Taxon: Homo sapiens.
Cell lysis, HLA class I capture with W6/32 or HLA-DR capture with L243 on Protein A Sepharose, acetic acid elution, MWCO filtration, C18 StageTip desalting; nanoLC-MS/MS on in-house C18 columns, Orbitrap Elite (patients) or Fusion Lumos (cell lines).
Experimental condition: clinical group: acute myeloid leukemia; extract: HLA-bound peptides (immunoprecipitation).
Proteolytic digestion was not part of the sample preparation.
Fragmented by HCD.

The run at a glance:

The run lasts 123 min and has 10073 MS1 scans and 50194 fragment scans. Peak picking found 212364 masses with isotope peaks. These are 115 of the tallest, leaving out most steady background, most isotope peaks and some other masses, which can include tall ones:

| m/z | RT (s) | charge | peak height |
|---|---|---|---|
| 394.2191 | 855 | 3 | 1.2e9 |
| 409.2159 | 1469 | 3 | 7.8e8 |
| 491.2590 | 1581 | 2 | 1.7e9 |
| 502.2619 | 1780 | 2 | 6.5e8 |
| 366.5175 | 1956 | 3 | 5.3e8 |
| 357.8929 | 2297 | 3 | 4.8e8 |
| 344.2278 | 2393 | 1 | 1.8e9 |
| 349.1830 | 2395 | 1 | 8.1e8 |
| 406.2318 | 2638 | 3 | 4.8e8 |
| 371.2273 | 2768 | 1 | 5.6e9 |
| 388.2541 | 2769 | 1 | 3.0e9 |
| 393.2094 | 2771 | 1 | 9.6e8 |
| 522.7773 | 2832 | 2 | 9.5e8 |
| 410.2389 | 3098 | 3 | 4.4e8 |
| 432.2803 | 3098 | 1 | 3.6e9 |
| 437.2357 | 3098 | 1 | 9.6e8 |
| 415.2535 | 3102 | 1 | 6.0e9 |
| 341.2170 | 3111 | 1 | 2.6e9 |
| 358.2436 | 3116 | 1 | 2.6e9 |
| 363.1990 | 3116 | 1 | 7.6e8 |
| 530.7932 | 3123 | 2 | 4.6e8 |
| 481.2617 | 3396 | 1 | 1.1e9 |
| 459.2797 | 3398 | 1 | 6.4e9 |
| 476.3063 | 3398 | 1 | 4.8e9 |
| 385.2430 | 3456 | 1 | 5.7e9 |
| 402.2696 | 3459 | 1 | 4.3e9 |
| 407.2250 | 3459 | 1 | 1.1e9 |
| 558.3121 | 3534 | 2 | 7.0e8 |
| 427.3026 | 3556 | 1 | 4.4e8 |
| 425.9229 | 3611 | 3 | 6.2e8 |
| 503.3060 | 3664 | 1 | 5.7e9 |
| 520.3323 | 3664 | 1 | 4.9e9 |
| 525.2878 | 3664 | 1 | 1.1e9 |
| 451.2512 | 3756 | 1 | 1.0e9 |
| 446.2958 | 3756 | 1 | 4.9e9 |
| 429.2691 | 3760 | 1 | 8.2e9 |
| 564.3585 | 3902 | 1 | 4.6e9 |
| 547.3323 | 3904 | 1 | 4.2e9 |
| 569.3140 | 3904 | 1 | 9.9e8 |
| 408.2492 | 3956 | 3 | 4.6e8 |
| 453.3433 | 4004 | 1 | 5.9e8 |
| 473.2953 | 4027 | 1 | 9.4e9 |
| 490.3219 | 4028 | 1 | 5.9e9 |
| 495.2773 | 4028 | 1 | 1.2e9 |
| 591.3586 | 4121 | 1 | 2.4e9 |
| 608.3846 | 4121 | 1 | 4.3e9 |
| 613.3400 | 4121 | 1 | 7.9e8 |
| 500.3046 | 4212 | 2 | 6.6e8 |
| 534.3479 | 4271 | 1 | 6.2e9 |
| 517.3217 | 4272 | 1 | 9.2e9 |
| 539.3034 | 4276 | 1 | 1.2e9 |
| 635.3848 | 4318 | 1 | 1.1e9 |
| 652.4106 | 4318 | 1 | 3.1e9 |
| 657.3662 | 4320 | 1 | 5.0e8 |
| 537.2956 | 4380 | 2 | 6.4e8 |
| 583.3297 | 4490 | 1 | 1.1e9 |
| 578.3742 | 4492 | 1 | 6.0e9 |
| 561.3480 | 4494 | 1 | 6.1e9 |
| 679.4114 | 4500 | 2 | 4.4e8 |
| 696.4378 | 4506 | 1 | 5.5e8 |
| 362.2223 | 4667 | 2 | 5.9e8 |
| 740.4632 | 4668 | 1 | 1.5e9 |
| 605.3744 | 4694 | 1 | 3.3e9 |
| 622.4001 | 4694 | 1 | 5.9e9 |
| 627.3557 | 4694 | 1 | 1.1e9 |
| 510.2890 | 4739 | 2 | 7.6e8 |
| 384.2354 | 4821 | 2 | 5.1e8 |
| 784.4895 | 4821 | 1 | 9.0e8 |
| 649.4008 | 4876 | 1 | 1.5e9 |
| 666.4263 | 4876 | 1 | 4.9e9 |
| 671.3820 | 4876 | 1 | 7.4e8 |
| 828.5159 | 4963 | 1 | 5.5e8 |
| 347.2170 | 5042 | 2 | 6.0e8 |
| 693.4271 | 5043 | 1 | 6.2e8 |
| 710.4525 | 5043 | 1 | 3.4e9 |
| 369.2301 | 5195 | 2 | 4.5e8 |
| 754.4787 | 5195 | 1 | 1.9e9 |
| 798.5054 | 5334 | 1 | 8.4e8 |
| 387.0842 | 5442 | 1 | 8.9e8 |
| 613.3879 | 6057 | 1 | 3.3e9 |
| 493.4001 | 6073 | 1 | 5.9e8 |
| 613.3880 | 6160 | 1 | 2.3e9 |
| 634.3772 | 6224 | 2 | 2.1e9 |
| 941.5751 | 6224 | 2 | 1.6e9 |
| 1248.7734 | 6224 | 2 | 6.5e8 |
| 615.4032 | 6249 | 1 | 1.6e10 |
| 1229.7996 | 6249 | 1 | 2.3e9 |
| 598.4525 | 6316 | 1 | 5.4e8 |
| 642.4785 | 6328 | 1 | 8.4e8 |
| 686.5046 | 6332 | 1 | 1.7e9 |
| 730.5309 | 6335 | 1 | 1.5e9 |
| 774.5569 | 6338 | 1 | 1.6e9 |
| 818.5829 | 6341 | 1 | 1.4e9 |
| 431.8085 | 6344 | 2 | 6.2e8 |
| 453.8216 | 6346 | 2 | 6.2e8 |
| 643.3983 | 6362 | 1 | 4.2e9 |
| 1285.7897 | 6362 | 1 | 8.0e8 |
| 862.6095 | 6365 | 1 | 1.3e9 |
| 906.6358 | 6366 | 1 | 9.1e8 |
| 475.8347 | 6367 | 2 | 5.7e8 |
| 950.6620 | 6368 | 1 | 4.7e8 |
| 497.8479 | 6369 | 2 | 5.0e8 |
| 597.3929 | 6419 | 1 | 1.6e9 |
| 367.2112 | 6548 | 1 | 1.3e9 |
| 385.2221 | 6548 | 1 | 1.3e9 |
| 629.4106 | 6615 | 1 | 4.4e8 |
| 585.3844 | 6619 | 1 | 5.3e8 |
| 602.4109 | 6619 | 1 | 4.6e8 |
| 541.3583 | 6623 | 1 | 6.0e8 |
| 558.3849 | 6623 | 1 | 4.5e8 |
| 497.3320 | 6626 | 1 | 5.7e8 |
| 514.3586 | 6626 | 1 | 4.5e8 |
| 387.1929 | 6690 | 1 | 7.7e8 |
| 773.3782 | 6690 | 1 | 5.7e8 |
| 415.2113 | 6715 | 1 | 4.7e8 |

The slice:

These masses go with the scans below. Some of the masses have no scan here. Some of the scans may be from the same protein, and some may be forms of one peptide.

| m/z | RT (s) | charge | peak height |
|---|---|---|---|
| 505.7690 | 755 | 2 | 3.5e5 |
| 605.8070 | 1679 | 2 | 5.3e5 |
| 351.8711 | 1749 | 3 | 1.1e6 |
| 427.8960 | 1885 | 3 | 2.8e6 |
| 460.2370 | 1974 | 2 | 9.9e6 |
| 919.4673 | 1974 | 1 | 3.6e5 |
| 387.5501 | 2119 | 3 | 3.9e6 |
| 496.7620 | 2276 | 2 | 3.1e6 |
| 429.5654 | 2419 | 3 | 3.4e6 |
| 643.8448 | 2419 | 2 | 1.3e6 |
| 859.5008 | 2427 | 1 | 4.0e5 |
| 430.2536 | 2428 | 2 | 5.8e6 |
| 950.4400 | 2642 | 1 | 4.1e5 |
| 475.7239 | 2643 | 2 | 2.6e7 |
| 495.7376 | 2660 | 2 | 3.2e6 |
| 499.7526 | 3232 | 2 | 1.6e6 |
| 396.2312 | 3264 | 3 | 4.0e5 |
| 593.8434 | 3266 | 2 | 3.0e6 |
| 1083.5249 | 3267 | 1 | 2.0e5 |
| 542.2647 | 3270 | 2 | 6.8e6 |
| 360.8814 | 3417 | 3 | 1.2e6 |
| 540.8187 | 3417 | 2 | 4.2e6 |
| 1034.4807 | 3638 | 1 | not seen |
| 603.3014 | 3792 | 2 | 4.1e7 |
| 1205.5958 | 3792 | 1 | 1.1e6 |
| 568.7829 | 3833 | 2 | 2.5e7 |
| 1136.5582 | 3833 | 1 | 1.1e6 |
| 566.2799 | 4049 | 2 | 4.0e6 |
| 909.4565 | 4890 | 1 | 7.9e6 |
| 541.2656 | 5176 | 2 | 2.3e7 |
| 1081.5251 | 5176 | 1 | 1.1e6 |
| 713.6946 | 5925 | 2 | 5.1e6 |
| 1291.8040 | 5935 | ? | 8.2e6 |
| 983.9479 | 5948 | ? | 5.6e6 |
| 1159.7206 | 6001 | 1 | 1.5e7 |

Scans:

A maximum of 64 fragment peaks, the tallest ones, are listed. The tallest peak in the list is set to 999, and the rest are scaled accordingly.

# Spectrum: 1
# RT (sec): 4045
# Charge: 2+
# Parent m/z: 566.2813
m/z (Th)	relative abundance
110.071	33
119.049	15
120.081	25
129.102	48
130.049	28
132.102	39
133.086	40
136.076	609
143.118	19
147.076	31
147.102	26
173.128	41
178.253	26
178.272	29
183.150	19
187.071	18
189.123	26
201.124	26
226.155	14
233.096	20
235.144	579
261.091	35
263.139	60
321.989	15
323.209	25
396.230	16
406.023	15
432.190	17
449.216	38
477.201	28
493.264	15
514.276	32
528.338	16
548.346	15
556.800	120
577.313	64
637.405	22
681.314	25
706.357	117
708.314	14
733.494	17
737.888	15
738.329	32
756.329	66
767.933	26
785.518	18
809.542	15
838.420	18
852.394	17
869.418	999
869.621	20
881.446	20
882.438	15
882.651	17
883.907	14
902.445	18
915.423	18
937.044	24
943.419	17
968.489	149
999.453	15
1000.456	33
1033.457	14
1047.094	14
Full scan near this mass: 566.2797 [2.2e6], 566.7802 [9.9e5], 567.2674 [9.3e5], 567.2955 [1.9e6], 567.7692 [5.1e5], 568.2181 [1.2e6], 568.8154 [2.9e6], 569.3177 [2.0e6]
Leading candidate: YVYERMTGL (highly likely)
Ions assigned: 132.102 [y1], 189.123 [y2], 577.313 [y5], 706.357 [y6], 869.418 [y7], 968.489 [y8], 263.139 [b2], 1000.456 [b8], 852.394 [y7-NH3], 235.144 [a2], 233.096 [int. MT], 449.216 [int. YER], 136.076 [imm(Y)]

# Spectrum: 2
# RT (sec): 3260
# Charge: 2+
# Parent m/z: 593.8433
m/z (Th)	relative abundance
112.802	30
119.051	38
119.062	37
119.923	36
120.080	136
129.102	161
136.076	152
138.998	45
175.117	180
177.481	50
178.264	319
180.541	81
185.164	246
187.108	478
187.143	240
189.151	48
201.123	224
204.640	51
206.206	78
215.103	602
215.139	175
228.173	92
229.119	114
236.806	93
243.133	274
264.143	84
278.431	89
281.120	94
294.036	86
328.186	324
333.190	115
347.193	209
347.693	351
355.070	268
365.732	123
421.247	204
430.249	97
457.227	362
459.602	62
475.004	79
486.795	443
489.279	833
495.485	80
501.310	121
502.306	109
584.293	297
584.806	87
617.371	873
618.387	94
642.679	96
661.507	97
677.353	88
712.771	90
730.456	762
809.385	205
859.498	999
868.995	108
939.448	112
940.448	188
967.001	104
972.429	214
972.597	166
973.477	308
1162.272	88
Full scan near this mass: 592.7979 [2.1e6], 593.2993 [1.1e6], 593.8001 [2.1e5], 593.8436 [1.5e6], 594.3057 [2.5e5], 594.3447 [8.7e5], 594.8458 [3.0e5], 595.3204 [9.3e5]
Leading candidate: DVIELKGVSAR (almost certain)
Ions assigned: 175.117 [y1], 333.190 [y3], 489.279 [y5], 617.371 [y6], 730.456 [y7], 365.732 [y7²⁺], 859.498 [y8], 430.249 [y8²⁺], 972.597 [y9], 486.795 [y9²⁺], 215.103 [b2], 328.186 [b3], 457.227 [b4], 421.247 [y8-H2O²⁺], 187.108 [a2], 215.139 [int. IE-CO], 243.133 [int. IE]

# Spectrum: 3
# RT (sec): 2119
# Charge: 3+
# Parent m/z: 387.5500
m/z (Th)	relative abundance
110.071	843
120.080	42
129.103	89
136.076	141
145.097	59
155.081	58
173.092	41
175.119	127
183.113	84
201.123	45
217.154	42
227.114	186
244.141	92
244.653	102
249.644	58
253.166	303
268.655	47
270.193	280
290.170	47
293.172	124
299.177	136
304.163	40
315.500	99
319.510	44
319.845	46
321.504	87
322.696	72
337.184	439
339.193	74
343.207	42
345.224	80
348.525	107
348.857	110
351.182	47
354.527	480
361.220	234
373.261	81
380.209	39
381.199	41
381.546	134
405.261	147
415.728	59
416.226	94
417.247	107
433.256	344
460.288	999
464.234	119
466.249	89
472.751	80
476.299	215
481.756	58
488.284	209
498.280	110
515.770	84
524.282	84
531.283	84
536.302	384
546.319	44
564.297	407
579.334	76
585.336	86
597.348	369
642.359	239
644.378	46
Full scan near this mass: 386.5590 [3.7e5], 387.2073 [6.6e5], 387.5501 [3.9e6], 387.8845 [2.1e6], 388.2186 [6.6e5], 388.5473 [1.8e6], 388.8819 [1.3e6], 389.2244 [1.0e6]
Leading candidate: LRYMHSRVV (almost certain)
Ions assigned: 217.154 [y2], 373.261 [y3], 460.288 [y4], 597.348 [y5], 299.177 [y5²⁺], 524.282 [y8²⁺], 270.193 [b2], 433.256 [b3], 564.297 [b4], 351.182 [b5²⁺], 472.751 [b7²⁺], 579.334 [y5-H2O], 290.170 [y5-H2O²⁺], 515.770 [y8-NH3²⁺], 253.166 [b2-NH3], 416.226 [b3-NH3], 464.234 [b7-NH3²⁺], 405.261 [a3], 536.302 [a4], 381.546 [prec-H2O³⁺], 244.141 [int. SR], 343.207 [int. SRV], 381.199 [int. HSR], 110.071 [imm(H)], 136.076 [imm(Y)]

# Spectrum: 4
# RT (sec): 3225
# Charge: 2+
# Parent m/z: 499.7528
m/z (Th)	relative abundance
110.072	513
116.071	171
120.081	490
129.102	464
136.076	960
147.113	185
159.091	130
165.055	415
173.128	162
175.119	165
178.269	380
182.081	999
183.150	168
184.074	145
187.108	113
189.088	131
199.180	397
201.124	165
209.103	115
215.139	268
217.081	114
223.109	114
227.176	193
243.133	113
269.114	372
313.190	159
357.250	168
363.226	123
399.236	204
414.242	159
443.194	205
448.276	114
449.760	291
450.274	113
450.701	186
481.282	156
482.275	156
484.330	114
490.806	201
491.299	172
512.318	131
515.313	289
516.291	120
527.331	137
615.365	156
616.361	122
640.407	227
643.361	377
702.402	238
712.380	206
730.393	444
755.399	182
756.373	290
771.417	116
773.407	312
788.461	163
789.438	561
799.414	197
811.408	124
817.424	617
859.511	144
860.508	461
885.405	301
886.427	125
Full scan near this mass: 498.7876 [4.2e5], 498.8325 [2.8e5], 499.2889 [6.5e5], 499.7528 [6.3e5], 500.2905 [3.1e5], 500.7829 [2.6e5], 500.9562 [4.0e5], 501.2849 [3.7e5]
Leading candidate: IERIMSSY (almost certain)
Ions assigned: 182.081 [y1], 269.114 [y2], 756.373 [y6], 885.405 [y7], 243.133 [b2], 399.236 [b3], 512.318 [b4], 643.361 [b5], 730.393 [b6], 817.424 [b7], 712.380 [b6-H2O], 799.414 [b7-H2O], 215.139 [a2], 615.365 [a5], 702.402 [a6], 136.076 [imm(Y)]

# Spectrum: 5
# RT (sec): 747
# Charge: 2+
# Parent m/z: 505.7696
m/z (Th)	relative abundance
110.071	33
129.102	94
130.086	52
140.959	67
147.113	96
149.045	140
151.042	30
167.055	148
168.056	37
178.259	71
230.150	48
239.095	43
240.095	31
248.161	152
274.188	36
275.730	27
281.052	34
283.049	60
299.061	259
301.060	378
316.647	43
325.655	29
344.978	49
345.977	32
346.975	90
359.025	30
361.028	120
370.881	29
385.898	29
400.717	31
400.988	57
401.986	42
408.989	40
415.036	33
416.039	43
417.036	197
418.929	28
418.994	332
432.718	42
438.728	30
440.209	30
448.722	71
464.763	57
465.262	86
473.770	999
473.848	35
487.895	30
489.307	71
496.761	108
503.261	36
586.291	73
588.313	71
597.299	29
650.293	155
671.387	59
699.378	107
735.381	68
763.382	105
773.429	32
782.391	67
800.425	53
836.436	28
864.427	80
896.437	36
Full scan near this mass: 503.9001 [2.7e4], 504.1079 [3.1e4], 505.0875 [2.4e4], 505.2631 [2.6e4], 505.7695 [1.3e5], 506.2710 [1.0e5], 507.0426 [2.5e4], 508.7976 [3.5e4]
Leading candidate: none found

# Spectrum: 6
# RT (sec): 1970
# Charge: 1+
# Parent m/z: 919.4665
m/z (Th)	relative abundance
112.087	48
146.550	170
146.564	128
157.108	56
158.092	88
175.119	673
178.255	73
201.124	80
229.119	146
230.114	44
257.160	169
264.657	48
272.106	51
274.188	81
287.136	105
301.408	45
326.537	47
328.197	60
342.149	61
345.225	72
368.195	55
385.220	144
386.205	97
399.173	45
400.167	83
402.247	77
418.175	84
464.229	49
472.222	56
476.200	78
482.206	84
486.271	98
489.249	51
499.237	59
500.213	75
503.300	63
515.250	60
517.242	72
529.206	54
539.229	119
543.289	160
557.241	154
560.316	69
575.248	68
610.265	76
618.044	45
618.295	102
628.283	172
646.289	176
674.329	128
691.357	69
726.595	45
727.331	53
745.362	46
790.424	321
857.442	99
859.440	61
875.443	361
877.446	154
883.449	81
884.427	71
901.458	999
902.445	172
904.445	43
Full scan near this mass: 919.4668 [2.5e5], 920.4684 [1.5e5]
Leading candidate: EVMGTGAVR (almost certain)
Ions assigned: 175.119 [y1], 274.188 [y2], 345.225 [y3], 402.247 [y4], 560.316 [y6], 691.357 [y7], 790.424 [y8], 229.119 [b2], 575.248 [b6], 646.289 [b7], 745.362 [b8], 157.108 [y1-H2O], 385.220 [y4-NH3], 486.271 [y5-NH3], 543.289 [y6-NH3], 674.329 [y7-NH3], 399.173 [b4-H2O], 500.213 [b5-H2O], 557.241 [b6-H2O], 628.283 [b7-H2O], 201.124 [a2], 618.295 [a7], 901.458 [prec-H2O], 902.445 [prec-NH3], 230.114 [int. TGA], 287.136 [int. GTGA], 112.087 [imm(R-NH3)]

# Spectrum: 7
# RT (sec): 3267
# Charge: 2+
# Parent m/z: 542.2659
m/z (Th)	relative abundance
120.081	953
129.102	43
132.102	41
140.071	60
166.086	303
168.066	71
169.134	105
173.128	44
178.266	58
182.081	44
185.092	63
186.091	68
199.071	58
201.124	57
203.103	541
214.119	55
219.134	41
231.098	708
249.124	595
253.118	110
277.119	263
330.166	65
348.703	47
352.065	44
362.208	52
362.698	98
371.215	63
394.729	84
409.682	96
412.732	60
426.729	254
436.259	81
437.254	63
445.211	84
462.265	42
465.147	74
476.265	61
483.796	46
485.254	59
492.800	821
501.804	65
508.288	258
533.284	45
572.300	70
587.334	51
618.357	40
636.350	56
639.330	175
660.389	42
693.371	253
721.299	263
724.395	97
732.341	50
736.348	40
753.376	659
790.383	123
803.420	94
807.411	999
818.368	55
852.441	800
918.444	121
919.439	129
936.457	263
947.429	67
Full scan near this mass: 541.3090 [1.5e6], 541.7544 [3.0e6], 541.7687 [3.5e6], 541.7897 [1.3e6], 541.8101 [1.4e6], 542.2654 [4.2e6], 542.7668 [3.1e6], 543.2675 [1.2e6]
Leading candidate: FENGQRVSF (almost certain)
Ions assigned: 166.086 [y1], 253.118 [y2], 508.288 [y4], 636.350 [y5], 693.371 [y6], 807.411 [y7], 936.457 [y8], 277.119 [b2], 732.341 [b6], 918.444 [b8], 790.383 [y7-NH3], 249.124 [a2], 120.081 [imm(F)], 919.439 [b8 M+1]

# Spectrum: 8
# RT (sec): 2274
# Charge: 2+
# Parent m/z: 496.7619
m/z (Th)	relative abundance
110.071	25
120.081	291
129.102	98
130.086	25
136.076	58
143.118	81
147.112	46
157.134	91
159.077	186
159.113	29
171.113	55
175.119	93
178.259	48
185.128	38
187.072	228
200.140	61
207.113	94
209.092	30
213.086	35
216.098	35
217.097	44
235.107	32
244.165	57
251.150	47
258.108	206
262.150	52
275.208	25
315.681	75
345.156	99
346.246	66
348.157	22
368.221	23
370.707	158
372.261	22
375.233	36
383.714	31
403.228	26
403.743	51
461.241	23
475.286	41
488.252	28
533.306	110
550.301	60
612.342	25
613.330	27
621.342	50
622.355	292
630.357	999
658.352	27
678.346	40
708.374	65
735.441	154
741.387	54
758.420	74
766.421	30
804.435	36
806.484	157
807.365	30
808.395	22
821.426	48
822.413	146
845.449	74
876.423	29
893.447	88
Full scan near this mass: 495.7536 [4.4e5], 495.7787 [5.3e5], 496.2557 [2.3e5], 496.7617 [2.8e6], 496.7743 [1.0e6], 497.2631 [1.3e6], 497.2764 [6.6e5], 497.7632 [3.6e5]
Leading candidate: FSQPGTISR (almost certain)
Ions assigned: 175.119 [y1], 262.150 [y2], 375.233 [y3], 533.306 [y5], 630.357 [y6], 315.681 [y6²⁺], 758.420 [y7], 845.449 [y8], 235.107 [b2], 612.342 [y6-H2O], 613.330 [y6-NH3], 741.387 [y7-NH3], 370.707 [y7-H2O²⁺], 217.097 [b2-H2O], 345.156 [b3-H2O], 207.113 [a2], 488.252 [prec-NH3²⁺], 159.077 [int. GT], 216.098 [int. SQ], 120.081 [imm(F)]

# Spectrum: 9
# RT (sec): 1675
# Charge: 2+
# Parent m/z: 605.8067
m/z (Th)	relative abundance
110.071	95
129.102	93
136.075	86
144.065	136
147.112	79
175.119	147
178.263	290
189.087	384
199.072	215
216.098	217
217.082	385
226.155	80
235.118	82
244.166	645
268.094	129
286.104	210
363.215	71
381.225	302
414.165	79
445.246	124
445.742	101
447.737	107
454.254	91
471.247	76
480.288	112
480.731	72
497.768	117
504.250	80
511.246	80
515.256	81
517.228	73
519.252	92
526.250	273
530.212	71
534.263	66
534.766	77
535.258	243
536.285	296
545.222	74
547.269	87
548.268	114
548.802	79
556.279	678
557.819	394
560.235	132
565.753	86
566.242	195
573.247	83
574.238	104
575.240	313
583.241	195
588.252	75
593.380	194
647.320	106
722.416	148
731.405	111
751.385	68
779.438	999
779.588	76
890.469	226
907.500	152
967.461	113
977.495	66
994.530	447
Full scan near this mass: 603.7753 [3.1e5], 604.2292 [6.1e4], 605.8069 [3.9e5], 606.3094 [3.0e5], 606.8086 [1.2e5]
Leading candidate: DTSQGELVHPK (almost certain)
Ions assigned: 147.112 [y1], 244.166 [y2], 381.225 [y3], 480.288 [y4], 593.380 [y5], 722.416 [y6], 779.438 [y7], 907.500 [y8], 454.254 [y8²⁺], 994.530 [y9], 497.768 [y9²⁺], 217.082 [b2], 967.461 [b9], 129.102 [y1-H2O], 226.155 [y2-H2O], 363.215 [y3-H2O], 890.469 [y8-NH3], 445.246 [y8-H2O²⁺], 445.742 [y8-NH3²⁺], 977.495 [y9-NH3], 199.072 [b2-H2O], 286.104 [b3-H2O], 414.165 [b4-H2O], 189.087 [a2], 216.098 [int. SQ], 235.118 [int. HP], 110.071 [imm(H)]

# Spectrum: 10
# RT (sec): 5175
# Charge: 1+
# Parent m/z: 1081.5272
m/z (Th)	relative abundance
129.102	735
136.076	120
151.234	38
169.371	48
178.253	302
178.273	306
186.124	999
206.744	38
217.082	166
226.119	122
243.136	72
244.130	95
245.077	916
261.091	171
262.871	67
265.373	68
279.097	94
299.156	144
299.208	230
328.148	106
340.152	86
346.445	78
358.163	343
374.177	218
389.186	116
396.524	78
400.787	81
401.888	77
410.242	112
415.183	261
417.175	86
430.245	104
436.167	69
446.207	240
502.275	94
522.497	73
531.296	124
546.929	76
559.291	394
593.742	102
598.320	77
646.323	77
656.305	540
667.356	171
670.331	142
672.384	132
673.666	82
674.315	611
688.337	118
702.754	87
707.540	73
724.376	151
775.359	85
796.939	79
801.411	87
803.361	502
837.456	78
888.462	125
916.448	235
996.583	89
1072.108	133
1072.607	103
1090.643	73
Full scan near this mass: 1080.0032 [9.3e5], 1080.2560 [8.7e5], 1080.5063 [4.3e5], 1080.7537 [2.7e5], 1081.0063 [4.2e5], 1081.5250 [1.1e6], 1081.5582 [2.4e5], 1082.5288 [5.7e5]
Leading candidate: DEIGKMELF (almost certain)
Ions assigned: 667.356 [y5], 724.376 [y6], 837.456 [y7], 245.077 [b2], 358.163 [b3], 415.183 [b4], 674.315 [b6], 803.361 [b7], 916.448 [b8], 656.305 [b6-H2O], 217.082 [a2], 646.323 [a6], 299.208 [int. IGK], 374.177 [int. MEL], 389.186 [int. KME], 446.207 [int. GKME]

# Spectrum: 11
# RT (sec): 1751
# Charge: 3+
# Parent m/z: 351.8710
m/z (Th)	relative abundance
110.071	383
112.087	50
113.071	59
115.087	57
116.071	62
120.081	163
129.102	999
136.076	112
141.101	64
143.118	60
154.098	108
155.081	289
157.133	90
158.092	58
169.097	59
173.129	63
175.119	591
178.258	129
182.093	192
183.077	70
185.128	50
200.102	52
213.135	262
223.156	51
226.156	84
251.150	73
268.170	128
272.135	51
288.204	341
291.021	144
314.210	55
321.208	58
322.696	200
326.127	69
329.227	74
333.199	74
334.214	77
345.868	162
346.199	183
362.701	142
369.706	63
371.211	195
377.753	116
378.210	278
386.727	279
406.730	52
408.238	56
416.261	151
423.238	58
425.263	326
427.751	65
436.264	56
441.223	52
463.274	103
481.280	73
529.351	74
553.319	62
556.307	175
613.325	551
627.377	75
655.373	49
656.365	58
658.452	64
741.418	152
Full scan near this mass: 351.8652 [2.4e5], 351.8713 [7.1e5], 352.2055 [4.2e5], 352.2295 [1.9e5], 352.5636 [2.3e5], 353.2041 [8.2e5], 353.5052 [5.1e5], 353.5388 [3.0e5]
Leading candidate: QAIKGMHIR (almost certain)
Ions assigned: 175.119 [y1], 288.204 [y2], 425.263 [y3], 213.135 [y3²⁺], 556.307 [y4], 613.325 [y5], 741.418 [y6], 371.211 [y6²⁺], 427.751 [y7²⁺], 463.274 [y8²⁺], 200.102 [b2], 158.092 [y1-NH3], 408.238 [y3-NH3], 362.701 [y6-NH3²⁺], 182.093 [b2-H2O], 183.077 [b2-NH3], 481.280 [b5-NH3], 345.868 [prec-H2O³⁺], 346.199 [prec-NH3³⁺], 157.133 [int. AI-CO], 185.128 [int. AI], 223.156 [int. HI-CO], 251.150 [int. HI], 326.127 [int. GMH], 110.071 [imm(H)], 112.087 [imm(R-NH3)]

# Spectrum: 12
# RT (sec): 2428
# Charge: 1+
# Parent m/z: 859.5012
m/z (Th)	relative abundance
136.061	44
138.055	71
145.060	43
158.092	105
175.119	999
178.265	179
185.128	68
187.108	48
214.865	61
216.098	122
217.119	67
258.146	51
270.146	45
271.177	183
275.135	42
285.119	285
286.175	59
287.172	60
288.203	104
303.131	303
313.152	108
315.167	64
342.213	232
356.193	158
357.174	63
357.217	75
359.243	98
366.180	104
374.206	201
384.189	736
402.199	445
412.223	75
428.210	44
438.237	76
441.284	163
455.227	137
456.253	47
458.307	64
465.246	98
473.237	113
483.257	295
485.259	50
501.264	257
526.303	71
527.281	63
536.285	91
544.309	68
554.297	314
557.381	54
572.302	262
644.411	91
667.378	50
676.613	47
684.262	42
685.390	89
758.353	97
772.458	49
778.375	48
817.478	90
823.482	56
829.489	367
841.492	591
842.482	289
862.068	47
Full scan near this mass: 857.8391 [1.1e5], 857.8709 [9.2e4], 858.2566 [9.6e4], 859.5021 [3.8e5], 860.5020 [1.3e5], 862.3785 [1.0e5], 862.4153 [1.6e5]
Leading candidate: SGASVVAIR (almost certain)
Ions assigned: 175.119 [y1], 288.203 [y2], 359.243 [y3], 458.307 [y4], 557.381 [y5], 644.411 [y6], 772.458 [y8], 145.060 [b2], 216.098 [b3], 303.131 [b4], 402.199 [b5], 501.264 [b6], 572.302 [b7], 685.390 [b8], 441.284 [y4-NH3], 285.119 [b4-H2O], 384.189 [b5-H2O], 483.257 [b6-H2O], 554.297 [b7-H2O], 667.378 [b8-H2O], 275.135 [a4], 374.206 [a5], 544.309 [a7], 841.492 [prec-H2O], 842.482 [prec-NH3], 185.128 [int. AI], 187.108 [int. SV], 258.146 [int. ASV], 286.175 [int. SVV], 315.167 [int. GASV]

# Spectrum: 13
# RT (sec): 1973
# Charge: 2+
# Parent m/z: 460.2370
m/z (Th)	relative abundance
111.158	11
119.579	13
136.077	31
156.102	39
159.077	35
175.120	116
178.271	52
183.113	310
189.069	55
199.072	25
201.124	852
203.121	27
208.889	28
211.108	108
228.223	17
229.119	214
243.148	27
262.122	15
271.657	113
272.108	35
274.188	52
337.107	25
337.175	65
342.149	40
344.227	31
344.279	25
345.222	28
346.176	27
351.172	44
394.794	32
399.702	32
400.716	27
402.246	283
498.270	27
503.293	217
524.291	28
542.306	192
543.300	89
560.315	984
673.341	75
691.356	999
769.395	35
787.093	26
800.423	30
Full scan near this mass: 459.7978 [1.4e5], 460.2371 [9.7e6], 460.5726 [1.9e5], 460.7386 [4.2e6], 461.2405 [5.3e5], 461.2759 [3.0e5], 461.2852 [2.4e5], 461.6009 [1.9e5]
The same neutral mass as scan 6, in a different charge state and at about the same time. Recurring here: that scan's b2, y1, y2, y3, y4, y6 and y7.
Leading candidate: EVMGTGAVR (almost certain)
Ions assigned: 175.120 [y1], 274.188 [y2], 345.222 [y3], 402.246 [y4], 503.293 [y5], 560.315 [y6], 691.356 [y7], 229.119 [b2], 243.148 [y5-H2O²⁺], 542.306 [y6-H2O], 271.657 [y6-H2O²⁺], 673.341 [y7-H2O], 337.175 [y7-H2O²⁺], 211.108 [b2-H2O], 342.149 [b3-H2O], 201.124 [a2], 159.077 [int. GT], 189.069 [int. MG]

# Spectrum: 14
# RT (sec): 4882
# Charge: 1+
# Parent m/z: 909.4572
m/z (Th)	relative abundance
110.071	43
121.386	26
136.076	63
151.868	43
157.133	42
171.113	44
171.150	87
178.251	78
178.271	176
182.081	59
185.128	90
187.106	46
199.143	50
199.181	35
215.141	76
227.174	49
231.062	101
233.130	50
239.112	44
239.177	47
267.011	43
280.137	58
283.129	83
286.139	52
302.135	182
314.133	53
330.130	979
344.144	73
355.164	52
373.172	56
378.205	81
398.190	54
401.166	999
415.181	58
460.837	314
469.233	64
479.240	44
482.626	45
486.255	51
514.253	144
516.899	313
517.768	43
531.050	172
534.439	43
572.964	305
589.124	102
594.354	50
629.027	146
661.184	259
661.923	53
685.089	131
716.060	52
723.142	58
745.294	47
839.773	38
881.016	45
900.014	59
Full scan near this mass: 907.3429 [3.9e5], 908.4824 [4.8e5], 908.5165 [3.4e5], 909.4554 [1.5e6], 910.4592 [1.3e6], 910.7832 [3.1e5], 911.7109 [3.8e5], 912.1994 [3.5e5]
Leading candidate: DDVAILTY (highly likely)
Ions assigned: 182.081 [y1], 283.129 [y2], 231.062 [b2], 330.130 [b3], 401.166 [b4], 514.253 [b5], 378.205 [y3-H2O], 302.135 [a3], 373.172 [a4], 486.255 [a5], 286.139 [int. DVA], 136.076 [imm(Y)]

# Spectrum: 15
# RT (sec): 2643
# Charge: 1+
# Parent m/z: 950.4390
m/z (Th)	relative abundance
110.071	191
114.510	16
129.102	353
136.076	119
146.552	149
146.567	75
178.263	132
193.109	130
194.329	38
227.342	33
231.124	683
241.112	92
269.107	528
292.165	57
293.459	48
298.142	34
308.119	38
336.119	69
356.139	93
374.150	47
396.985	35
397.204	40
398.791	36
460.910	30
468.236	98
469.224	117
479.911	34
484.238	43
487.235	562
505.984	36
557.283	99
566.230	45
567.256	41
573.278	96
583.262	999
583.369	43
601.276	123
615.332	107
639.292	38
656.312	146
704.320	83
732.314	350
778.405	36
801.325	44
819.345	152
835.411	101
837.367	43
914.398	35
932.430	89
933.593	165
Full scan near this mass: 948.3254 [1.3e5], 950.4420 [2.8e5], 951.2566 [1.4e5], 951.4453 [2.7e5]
Leading candidate: DGYKHMSL (almost certain)
Ions assigned: 487.235 [y4], 615.332 [y5], 778.405 [y6], 835.411 [y7], 336.119 [b3], 601.276 [b5], 732.314 [b6], 819.345 [b7], 469.224 [y4-H2O], 583.262 [b5-H2O], 801.325 [b7-H2O], 308.119 [a3], 573.278 [a5], 704.320 [a6], 932.430 [prec-H2O], 241.112 [int. HM-CO], 269.107 [int. HM], 292.165 [int. YK], 356.139 [int. HMS], 397.204 [int. KHM], 484.238 [int. KHMS], 110.071 [imm(H)], 136.076 [imm(Y)]

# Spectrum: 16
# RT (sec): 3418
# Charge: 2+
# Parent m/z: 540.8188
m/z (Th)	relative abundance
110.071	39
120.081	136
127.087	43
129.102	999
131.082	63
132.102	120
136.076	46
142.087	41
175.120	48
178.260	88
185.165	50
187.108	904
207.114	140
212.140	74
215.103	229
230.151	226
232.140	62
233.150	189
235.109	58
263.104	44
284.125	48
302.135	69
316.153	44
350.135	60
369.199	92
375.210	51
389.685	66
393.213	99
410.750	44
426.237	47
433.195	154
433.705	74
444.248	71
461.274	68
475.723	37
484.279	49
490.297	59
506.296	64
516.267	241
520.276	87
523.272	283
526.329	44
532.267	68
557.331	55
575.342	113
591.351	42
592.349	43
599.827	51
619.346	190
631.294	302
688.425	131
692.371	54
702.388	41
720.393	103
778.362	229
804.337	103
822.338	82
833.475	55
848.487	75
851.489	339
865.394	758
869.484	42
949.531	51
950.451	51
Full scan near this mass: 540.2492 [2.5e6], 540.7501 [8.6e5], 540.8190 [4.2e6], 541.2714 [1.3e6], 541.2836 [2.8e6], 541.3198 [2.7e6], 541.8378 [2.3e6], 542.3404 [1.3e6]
Leading candidate: TKYLKDVTL (almost certain)
Ions assigned: 132.102 [y1], 233.150 [y2], 575.342 [y5], 688.425 [y6], 851.489 [y7], 490.297 [y8²⁺], 230.151 [b2], 393.213 [b3], 506.296 [b4], 375.210 [b6²⁺], 848.487 [b7], 949.531 [b8], 557.331 [y5-H2O], 833.475 [y7-H2O], 212.140 [b2-H2O], 316.153 [int. DVT], 444.248 [int. KDVT], 520.276 [int. YLKD], 136.076 [imm(Y)]
Apparently also in the isolation window: DVSFDFHGR, 2+, precursor 540.25. Ions: 175.120 [y1], 215.103 [b2], 232.140 [y2], 302.135 [b3], 369.199 [y3], 516.267 [y4], 631.294 [y5], 778.362 [y6], 865.394 [y7]

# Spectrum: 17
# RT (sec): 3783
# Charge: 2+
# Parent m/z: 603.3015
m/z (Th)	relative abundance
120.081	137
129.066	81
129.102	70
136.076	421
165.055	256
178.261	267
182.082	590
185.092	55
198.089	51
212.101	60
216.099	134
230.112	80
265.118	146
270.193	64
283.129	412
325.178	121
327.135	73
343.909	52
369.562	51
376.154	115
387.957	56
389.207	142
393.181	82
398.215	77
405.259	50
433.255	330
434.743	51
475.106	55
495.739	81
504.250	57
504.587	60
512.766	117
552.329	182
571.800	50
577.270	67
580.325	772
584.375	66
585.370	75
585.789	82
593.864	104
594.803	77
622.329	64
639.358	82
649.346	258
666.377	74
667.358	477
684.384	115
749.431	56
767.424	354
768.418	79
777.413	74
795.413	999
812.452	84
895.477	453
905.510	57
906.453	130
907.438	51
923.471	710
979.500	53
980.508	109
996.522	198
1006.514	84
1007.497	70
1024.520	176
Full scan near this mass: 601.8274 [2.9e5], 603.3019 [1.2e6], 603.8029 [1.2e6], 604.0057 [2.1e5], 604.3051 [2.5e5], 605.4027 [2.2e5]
Leading candidate: RLYFSQQTY (almost certain)
Ions assigned: 182.082 [y1], 283.129 [y2], 270.193 [b2], 433.255 [b3], 580.325 [b4], 667.358 [b5], 795.413 [b6], 398.215 [b6²⁺], 923.471 [b7], 1024.520 [b8], 512.766 [b8²⁺], 265.118 [y2-H2O], 393.181 [y3-H2O], 649.346 [b5-H2O], 325.178 [b5-H2O²⁺], 777.413 [b6-H2O], 389.207 [b6-H2O²⁺], 906.453 [b7-NH3], 1006.514 [b8-H2O], 1007.497 [b8-NH3], 504.250 [b8-NH3²⁺], 405.259 [a3], 552.329 [a4], 639.358 [a5], 767.424 [a6], 895.477 [a7], 996.522 [a8], 198.089 [int. SQ-H2O], 212.101 [int. QT-H2O], 216.099 [int. SQ], 230.112 [int. QT], 120.081 [imm(F)], 136.076 [imm(Y)]

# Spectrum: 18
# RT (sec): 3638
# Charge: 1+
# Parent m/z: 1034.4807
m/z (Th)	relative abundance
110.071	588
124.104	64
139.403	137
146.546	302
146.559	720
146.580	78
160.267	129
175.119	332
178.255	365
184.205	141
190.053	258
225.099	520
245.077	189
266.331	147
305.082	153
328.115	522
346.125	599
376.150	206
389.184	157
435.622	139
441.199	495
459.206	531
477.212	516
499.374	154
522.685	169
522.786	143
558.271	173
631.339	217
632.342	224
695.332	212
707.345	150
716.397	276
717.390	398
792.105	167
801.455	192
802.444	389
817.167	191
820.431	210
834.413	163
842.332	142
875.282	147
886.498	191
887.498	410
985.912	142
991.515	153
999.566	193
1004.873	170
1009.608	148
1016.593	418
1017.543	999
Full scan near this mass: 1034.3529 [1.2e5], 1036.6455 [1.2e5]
Leading candidate: DETLVHSSF (almost certain)
Ions assigned: 477.212 [y4], 245.077 [b2], 346.125 [b3], 459.206 [b4], 558.271 [b5], 695.332 [b6], 441.199 [b4-H2O], 110.071 [imm(H)]

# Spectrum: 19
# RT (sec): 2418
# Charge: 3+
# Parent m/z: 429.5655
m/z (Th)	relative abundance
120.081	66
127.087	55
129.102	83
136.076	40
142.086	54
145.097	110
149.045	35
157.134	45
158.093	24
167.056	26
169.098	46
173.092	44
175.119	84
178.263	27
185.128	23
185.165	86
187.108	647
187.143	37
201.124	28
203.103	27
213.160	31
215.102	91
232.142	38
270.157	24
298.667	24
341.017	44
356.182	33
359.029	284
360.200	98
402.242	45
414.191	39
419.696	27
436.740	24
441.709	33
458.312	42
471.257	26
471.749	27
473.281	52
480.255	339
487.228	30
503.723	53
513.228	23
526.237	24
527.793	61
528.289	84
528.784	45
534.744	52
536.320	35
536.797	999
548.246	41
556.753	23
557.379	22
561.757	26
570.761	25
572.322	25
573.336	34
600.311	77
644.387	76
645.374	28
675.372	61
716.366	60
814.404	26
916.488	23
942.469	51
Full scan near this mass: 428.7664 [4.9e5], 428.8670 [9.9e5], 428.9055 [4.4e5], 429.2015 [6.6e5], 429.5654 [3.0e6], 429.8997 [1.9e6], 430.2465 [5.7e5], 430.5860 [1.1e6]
Leading candidate: DVISRNEIQGR (almost certain)
Ions assigned: 175.119 [y1], 232.142 [y2], 360.200 [y3], 473.281 [y4], 716.366 [y6], 436.740 [y7²⁺], 480.255 [y8²⁺], 536.797 [y9²⁺], 215.102 [b2], 814.404 [b7], 158.093 [y1-NH3], 942.469 [y8-NH3], 471.257 [y8-H2O²⁺], 471.749 [y8-NH3²⁺], 527.793 [y9-H2O²⁺], 528.289 [y9-NH3²⁺], 187.108 [a2], 185.165 [int. VI-CO], 201.124 [int. IS], 213.160 [int. VI], 487.228 [int. SRNE]

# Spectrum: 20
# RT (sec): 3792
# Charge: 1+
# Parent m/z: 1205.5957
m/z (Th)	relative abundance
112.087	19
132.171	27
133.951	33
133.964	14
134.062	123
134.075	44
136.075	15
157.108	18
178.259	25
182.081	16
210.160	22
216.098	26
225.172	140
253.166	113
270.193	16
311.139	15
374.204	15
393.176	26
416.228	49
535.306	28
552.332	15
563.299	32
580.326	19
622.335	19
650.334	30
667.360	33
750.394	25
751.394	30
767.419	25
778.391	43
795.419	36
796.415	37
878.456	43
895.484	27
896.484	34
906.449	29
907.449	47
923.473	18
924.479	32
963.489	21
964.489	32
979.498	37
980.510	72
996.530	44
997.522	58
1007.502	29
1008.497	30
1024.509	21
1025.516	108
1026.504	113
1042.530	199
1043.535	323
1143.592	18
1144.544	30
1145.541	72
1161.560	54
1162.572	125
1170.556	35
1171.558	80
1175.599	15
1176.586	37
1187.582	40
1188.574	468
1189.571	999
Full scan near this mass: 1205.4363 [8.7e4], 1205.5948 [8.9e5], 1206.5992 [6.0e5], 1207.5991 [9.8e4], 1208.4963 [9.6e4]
Same neutral mass as scan 17, in a different charge state and at about the same time. The peaks in common include that scan's b2, b4, b5, b6, b7, b8 and y1.
Leading candidate: RLYFSQQTY (almost certain)
Ions assigned: 182.081 [y1], 270.193 [b2], 580.326 [b4], 667.360 [b5], 795.419 [b6], 923.473 [b7], 1024.509 [b8], 393.176 [y3-H2O], 563.299 [b4-NH3], 650.334 [b5-NH3], 778.391 [b6-NH3], 906.449 [b7-NH3], 1007.502 [b8-NH3], 552.332 [a4], 767.419 [a6], 895.484 [a7], 996.530 [a8], 1187.582 [prec-H2O], 1188.574 [prec-NH3], 112.087 [imm(R-NH3)], 136.075 [imm(Y)], 796.415 [b6 M+1], 1008.497 [b8-NH3 M+1]

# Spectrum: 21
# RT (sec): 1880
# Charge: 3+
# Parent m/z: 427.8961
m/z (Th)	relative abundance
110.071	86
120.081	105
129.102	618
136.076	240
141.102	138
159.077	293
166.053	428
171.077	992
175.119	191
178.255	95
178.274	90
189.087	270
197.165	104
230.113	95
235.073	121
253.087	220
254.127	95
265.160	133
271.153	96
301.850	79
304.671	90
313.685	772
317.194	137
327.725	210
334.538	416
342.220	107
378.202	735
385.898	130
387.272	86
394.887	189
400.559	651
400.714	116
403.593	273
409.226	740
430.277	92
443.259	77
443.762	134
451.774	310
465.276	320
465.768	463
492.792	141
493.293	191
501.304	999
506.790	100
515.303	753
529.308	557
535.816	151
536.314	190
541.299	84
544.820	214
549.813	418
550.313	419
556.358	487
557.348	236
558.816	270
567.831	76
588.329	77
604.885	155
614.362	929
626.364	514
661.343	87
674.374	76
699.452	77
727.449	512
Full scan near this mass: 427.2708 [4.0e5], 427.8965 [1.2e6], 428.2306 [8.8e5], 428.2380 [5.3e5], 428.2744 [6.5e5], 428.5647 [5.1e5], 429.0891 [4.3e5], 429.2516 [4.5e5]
Leading candidate: NRFKDRIVSM(ox) (almost certain)
Ions assigned: 166.053 [y1], 253.087 [y2], 271.153 [b2], 661.343 [b5], 409.226 [b6²⁺], 465.768 [b7²⁺], 515.303 [b8²⁺], 558.816 [b9²⁺], 189.087 [y2-CH4SO], 235.073 [y2-H2O], 254.127 [b2-NH3], 400.714 [b6-NH3²⁺], 506.790 [b8-NH3²⁺], 549.813 [b9-H2O²⁺], 120.081 [imm(F)], 550.313 [b9-H2O²⁺ M+1]

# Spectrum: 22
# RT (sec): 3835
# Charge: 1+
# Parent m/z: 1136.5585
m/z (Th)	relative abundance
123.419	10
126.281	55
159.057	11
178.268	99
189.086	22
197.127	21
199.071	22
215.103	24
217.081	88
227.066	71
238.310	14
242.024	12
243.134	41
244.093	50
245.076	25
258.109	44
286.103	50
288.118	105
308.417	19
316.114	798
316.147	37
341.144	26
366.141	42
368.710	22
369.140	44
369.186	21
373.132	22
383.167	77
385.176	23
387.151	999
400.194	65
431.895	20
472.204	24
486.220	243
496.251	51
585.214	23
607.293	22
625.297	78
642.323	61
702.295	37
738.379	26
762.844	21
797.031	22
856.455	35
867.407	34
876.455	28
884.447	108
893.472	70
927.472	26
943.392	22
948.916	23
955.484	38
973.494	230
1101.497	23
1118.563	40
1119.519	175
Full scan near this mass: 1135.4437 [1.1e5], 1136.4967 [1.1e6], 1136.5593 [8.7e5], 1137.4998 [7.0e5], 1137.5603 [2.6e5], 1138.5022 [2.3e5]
Leading candidate: NERLELEAY (almost certain)
Ions assigned: 893.472 [y7], 244.093 [b2], 400.194 [b3], 642.323 [b5], 884.447 [b7], 955.484 [b8], 496.251 [b4-NH3], 625.297 [b5-NH3], 738.379 [b6-NH3], 856.455 [a7]

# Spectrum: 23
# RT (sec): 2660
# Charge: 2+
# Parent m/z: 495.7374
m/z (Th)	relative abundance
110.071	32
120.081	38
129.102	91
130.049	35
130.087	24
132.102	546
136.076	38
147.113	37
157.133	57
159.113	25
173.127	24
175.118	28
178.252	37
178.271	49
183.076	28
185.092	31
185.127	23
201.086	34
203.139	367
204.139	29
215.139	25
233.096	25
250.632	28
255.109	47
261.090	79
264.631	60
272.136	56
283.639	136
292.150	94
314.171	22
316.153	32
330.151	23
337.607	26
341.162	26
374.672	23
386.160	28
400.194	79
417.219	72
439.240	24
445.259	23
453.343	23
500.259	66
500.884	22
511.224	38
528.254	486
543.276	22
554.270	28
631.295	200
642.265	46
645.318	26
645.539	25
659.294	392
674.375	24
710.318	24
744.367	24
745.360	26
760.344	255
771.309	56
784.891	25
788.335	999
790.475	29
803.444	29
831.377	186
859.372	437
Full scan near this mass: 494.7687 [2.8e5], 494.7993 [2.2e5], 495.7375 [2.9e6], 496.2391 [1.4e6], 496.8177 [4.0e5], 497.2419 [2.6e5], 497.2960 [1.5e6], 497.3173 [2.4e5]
Leading candidate: DRQQMEAL (almost certain)
Ions assigned: 132.102 [y1], 203.139 [y2], 272.136 [b2], 400.194 [b3], 528.254 [b4], 264.631 [b4²⁺], 659.294 [b5], 330.151 [b5²⁺], 788.335 [b6], 859.372 [b7], 185.127 [y2-H2O], 314.171 [y3-H2O], 255.109 [b2-NH3], 511.224 [b4-NH3], 642.265 [b5-NH3], 771.309 [b6-NH3], 386.160 [b6-NH3²⁺], 500.259 [a4], 631.295 [a5], 760.344 [a6], 831.377 [a7], 183.076 [int. EA-H2O], 201.086 [int. EA], 233.096 [int. ME-CO], 261.090 [int. ME]

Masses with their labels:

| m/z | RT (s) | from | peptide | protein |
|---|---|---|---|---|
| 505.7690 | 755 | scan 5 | unknown | - |
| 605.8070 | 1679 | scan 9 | DTSQGELVHPK | HP1BP3 |
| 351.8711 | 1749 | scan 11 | QAIKGMHIR | RPL17 |
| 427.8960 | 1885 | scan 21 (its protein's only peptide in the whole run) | NRFKDRIVSM(ox) | STAG1 (rests on one peptide) |
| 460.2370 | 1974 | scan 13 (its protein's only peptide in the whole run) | EVMGTGAVR | RNF34 (rests on one peptide) |
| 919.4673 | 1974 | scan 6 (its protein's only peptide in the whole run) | EVMGTGAVR | RNF34 (rests on one peptide) |
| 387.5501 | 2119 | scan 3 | LRYMHSRVV | ABCD1 |
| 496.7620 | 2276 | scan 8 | FSQPGTISR | KMT2C |
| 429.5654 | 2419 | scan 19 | DVISRNEIQGR | NKRF |
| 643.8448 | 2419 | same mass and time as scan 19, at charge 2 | DVISRNEIQGR | NKRF |
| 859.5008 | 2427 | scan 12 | SGASVVAIR | HP1BP3 |
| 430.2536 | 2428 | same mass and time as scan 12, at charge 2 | SGASVVAIR | HP1BP3 |
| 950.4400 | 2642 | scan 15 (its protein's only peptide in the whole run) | DGYKHMSL | GLA (rests on one peptide) |
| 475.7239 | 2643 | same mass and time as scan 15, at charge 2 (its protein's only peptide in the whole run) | DGYKHMSL | GLA (rests on one peptide) |
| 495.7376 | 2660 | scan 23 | DRQQMEAL | CLEC11A |
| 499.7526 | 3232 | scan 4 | IERIMSSY | ABCD1 (or a close relative) |
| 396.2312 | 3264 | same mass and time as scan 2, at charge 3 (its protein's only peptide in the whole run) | DVIELKGVSAR | KLHL26 (rests on one peptide) |
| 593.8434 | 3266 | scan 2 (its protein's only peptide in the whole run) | DVIELKGVSAR | KLHL26 (rests on one peptide) |
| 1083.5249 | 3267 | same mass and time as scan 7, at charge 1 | FENGQRVSF | CLEC11A |
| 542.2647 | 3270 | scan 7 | FENGQRVSF | CLEC11A |
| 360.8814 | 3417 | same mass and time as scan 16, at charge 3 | TKYLKDVTL | RPL17 |
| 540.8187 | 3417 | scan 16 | TKYLKDVTL | RPL17 |
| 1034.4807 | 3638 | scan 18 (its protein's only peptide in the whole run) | DETLVHSSF | CTDSP1 (or a close relative) (rests on one peptide) |
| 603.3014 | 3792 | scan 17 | RLYFSQQTY | ABCD1 |
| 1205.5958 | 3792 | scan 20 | RLYFSQQTY | ABCD1 |
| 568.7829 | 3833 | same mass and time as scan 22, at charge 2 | NERLELEAY | TERF2IP |
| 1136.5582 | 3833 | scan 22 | NERLELEAY | TERF2IP |
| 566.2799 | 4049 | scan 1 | YVYERMTGL | NKRF |
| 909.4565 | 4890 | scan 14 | DDVAILTY | TERF2IP |
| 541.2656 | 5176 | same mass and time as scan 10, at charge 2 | DEIGKMELF | NTPCR |
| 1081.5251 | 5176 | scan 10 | DEIGKMELF | NTPCR |
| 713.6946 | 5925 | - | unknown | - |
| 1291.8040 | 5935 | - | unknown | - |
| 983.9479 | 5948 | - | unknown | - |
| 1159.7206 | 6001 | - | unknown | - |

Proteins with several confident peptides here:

- Scans 1 and 19: 2 peptides of NF-kappa-B-repressing factor (NKRF, O15226). These scans cover residues 468-476 and 529-539 of its 690 residues.
- Scans 3, 4, 17 and 20: 3 peptides of ATP-binding cassette sub-family D member 1 (ABCD1, P33897). These scans cover residues 172-180, 279-287 and 399-406 of its 745 residues. 1 of the peptides could also come from a close relative.
- Scans 7 and 23: 2 peptides of C-type lectin domain family 11 member A (CLEC11A, Q9Y240). These scans cover residues 216-223 and 253-261 of its 323 residues.
- Scans 9 and 12: 2 peptides of Heterochromatin protein 1-binding protein 3 (HP1BP3, Q5SSJ5). These scans cover residues 4-14 and 176-184 of its 553 residues.
- Scans 11 and 16: 2 peptides of Large ribosomal subunit protein uL22 (RPL17, P18621). These scans cover residues 34-42 and 45-53 of its 184 residues.
- Scans 14 and 22: 2 peptides of Telomeric repeat-binding factor 2-interacting protein 1 (TERF2IP, Q9NYB0). These scans cover residues 91-99 and 140-147 of its 399 residues.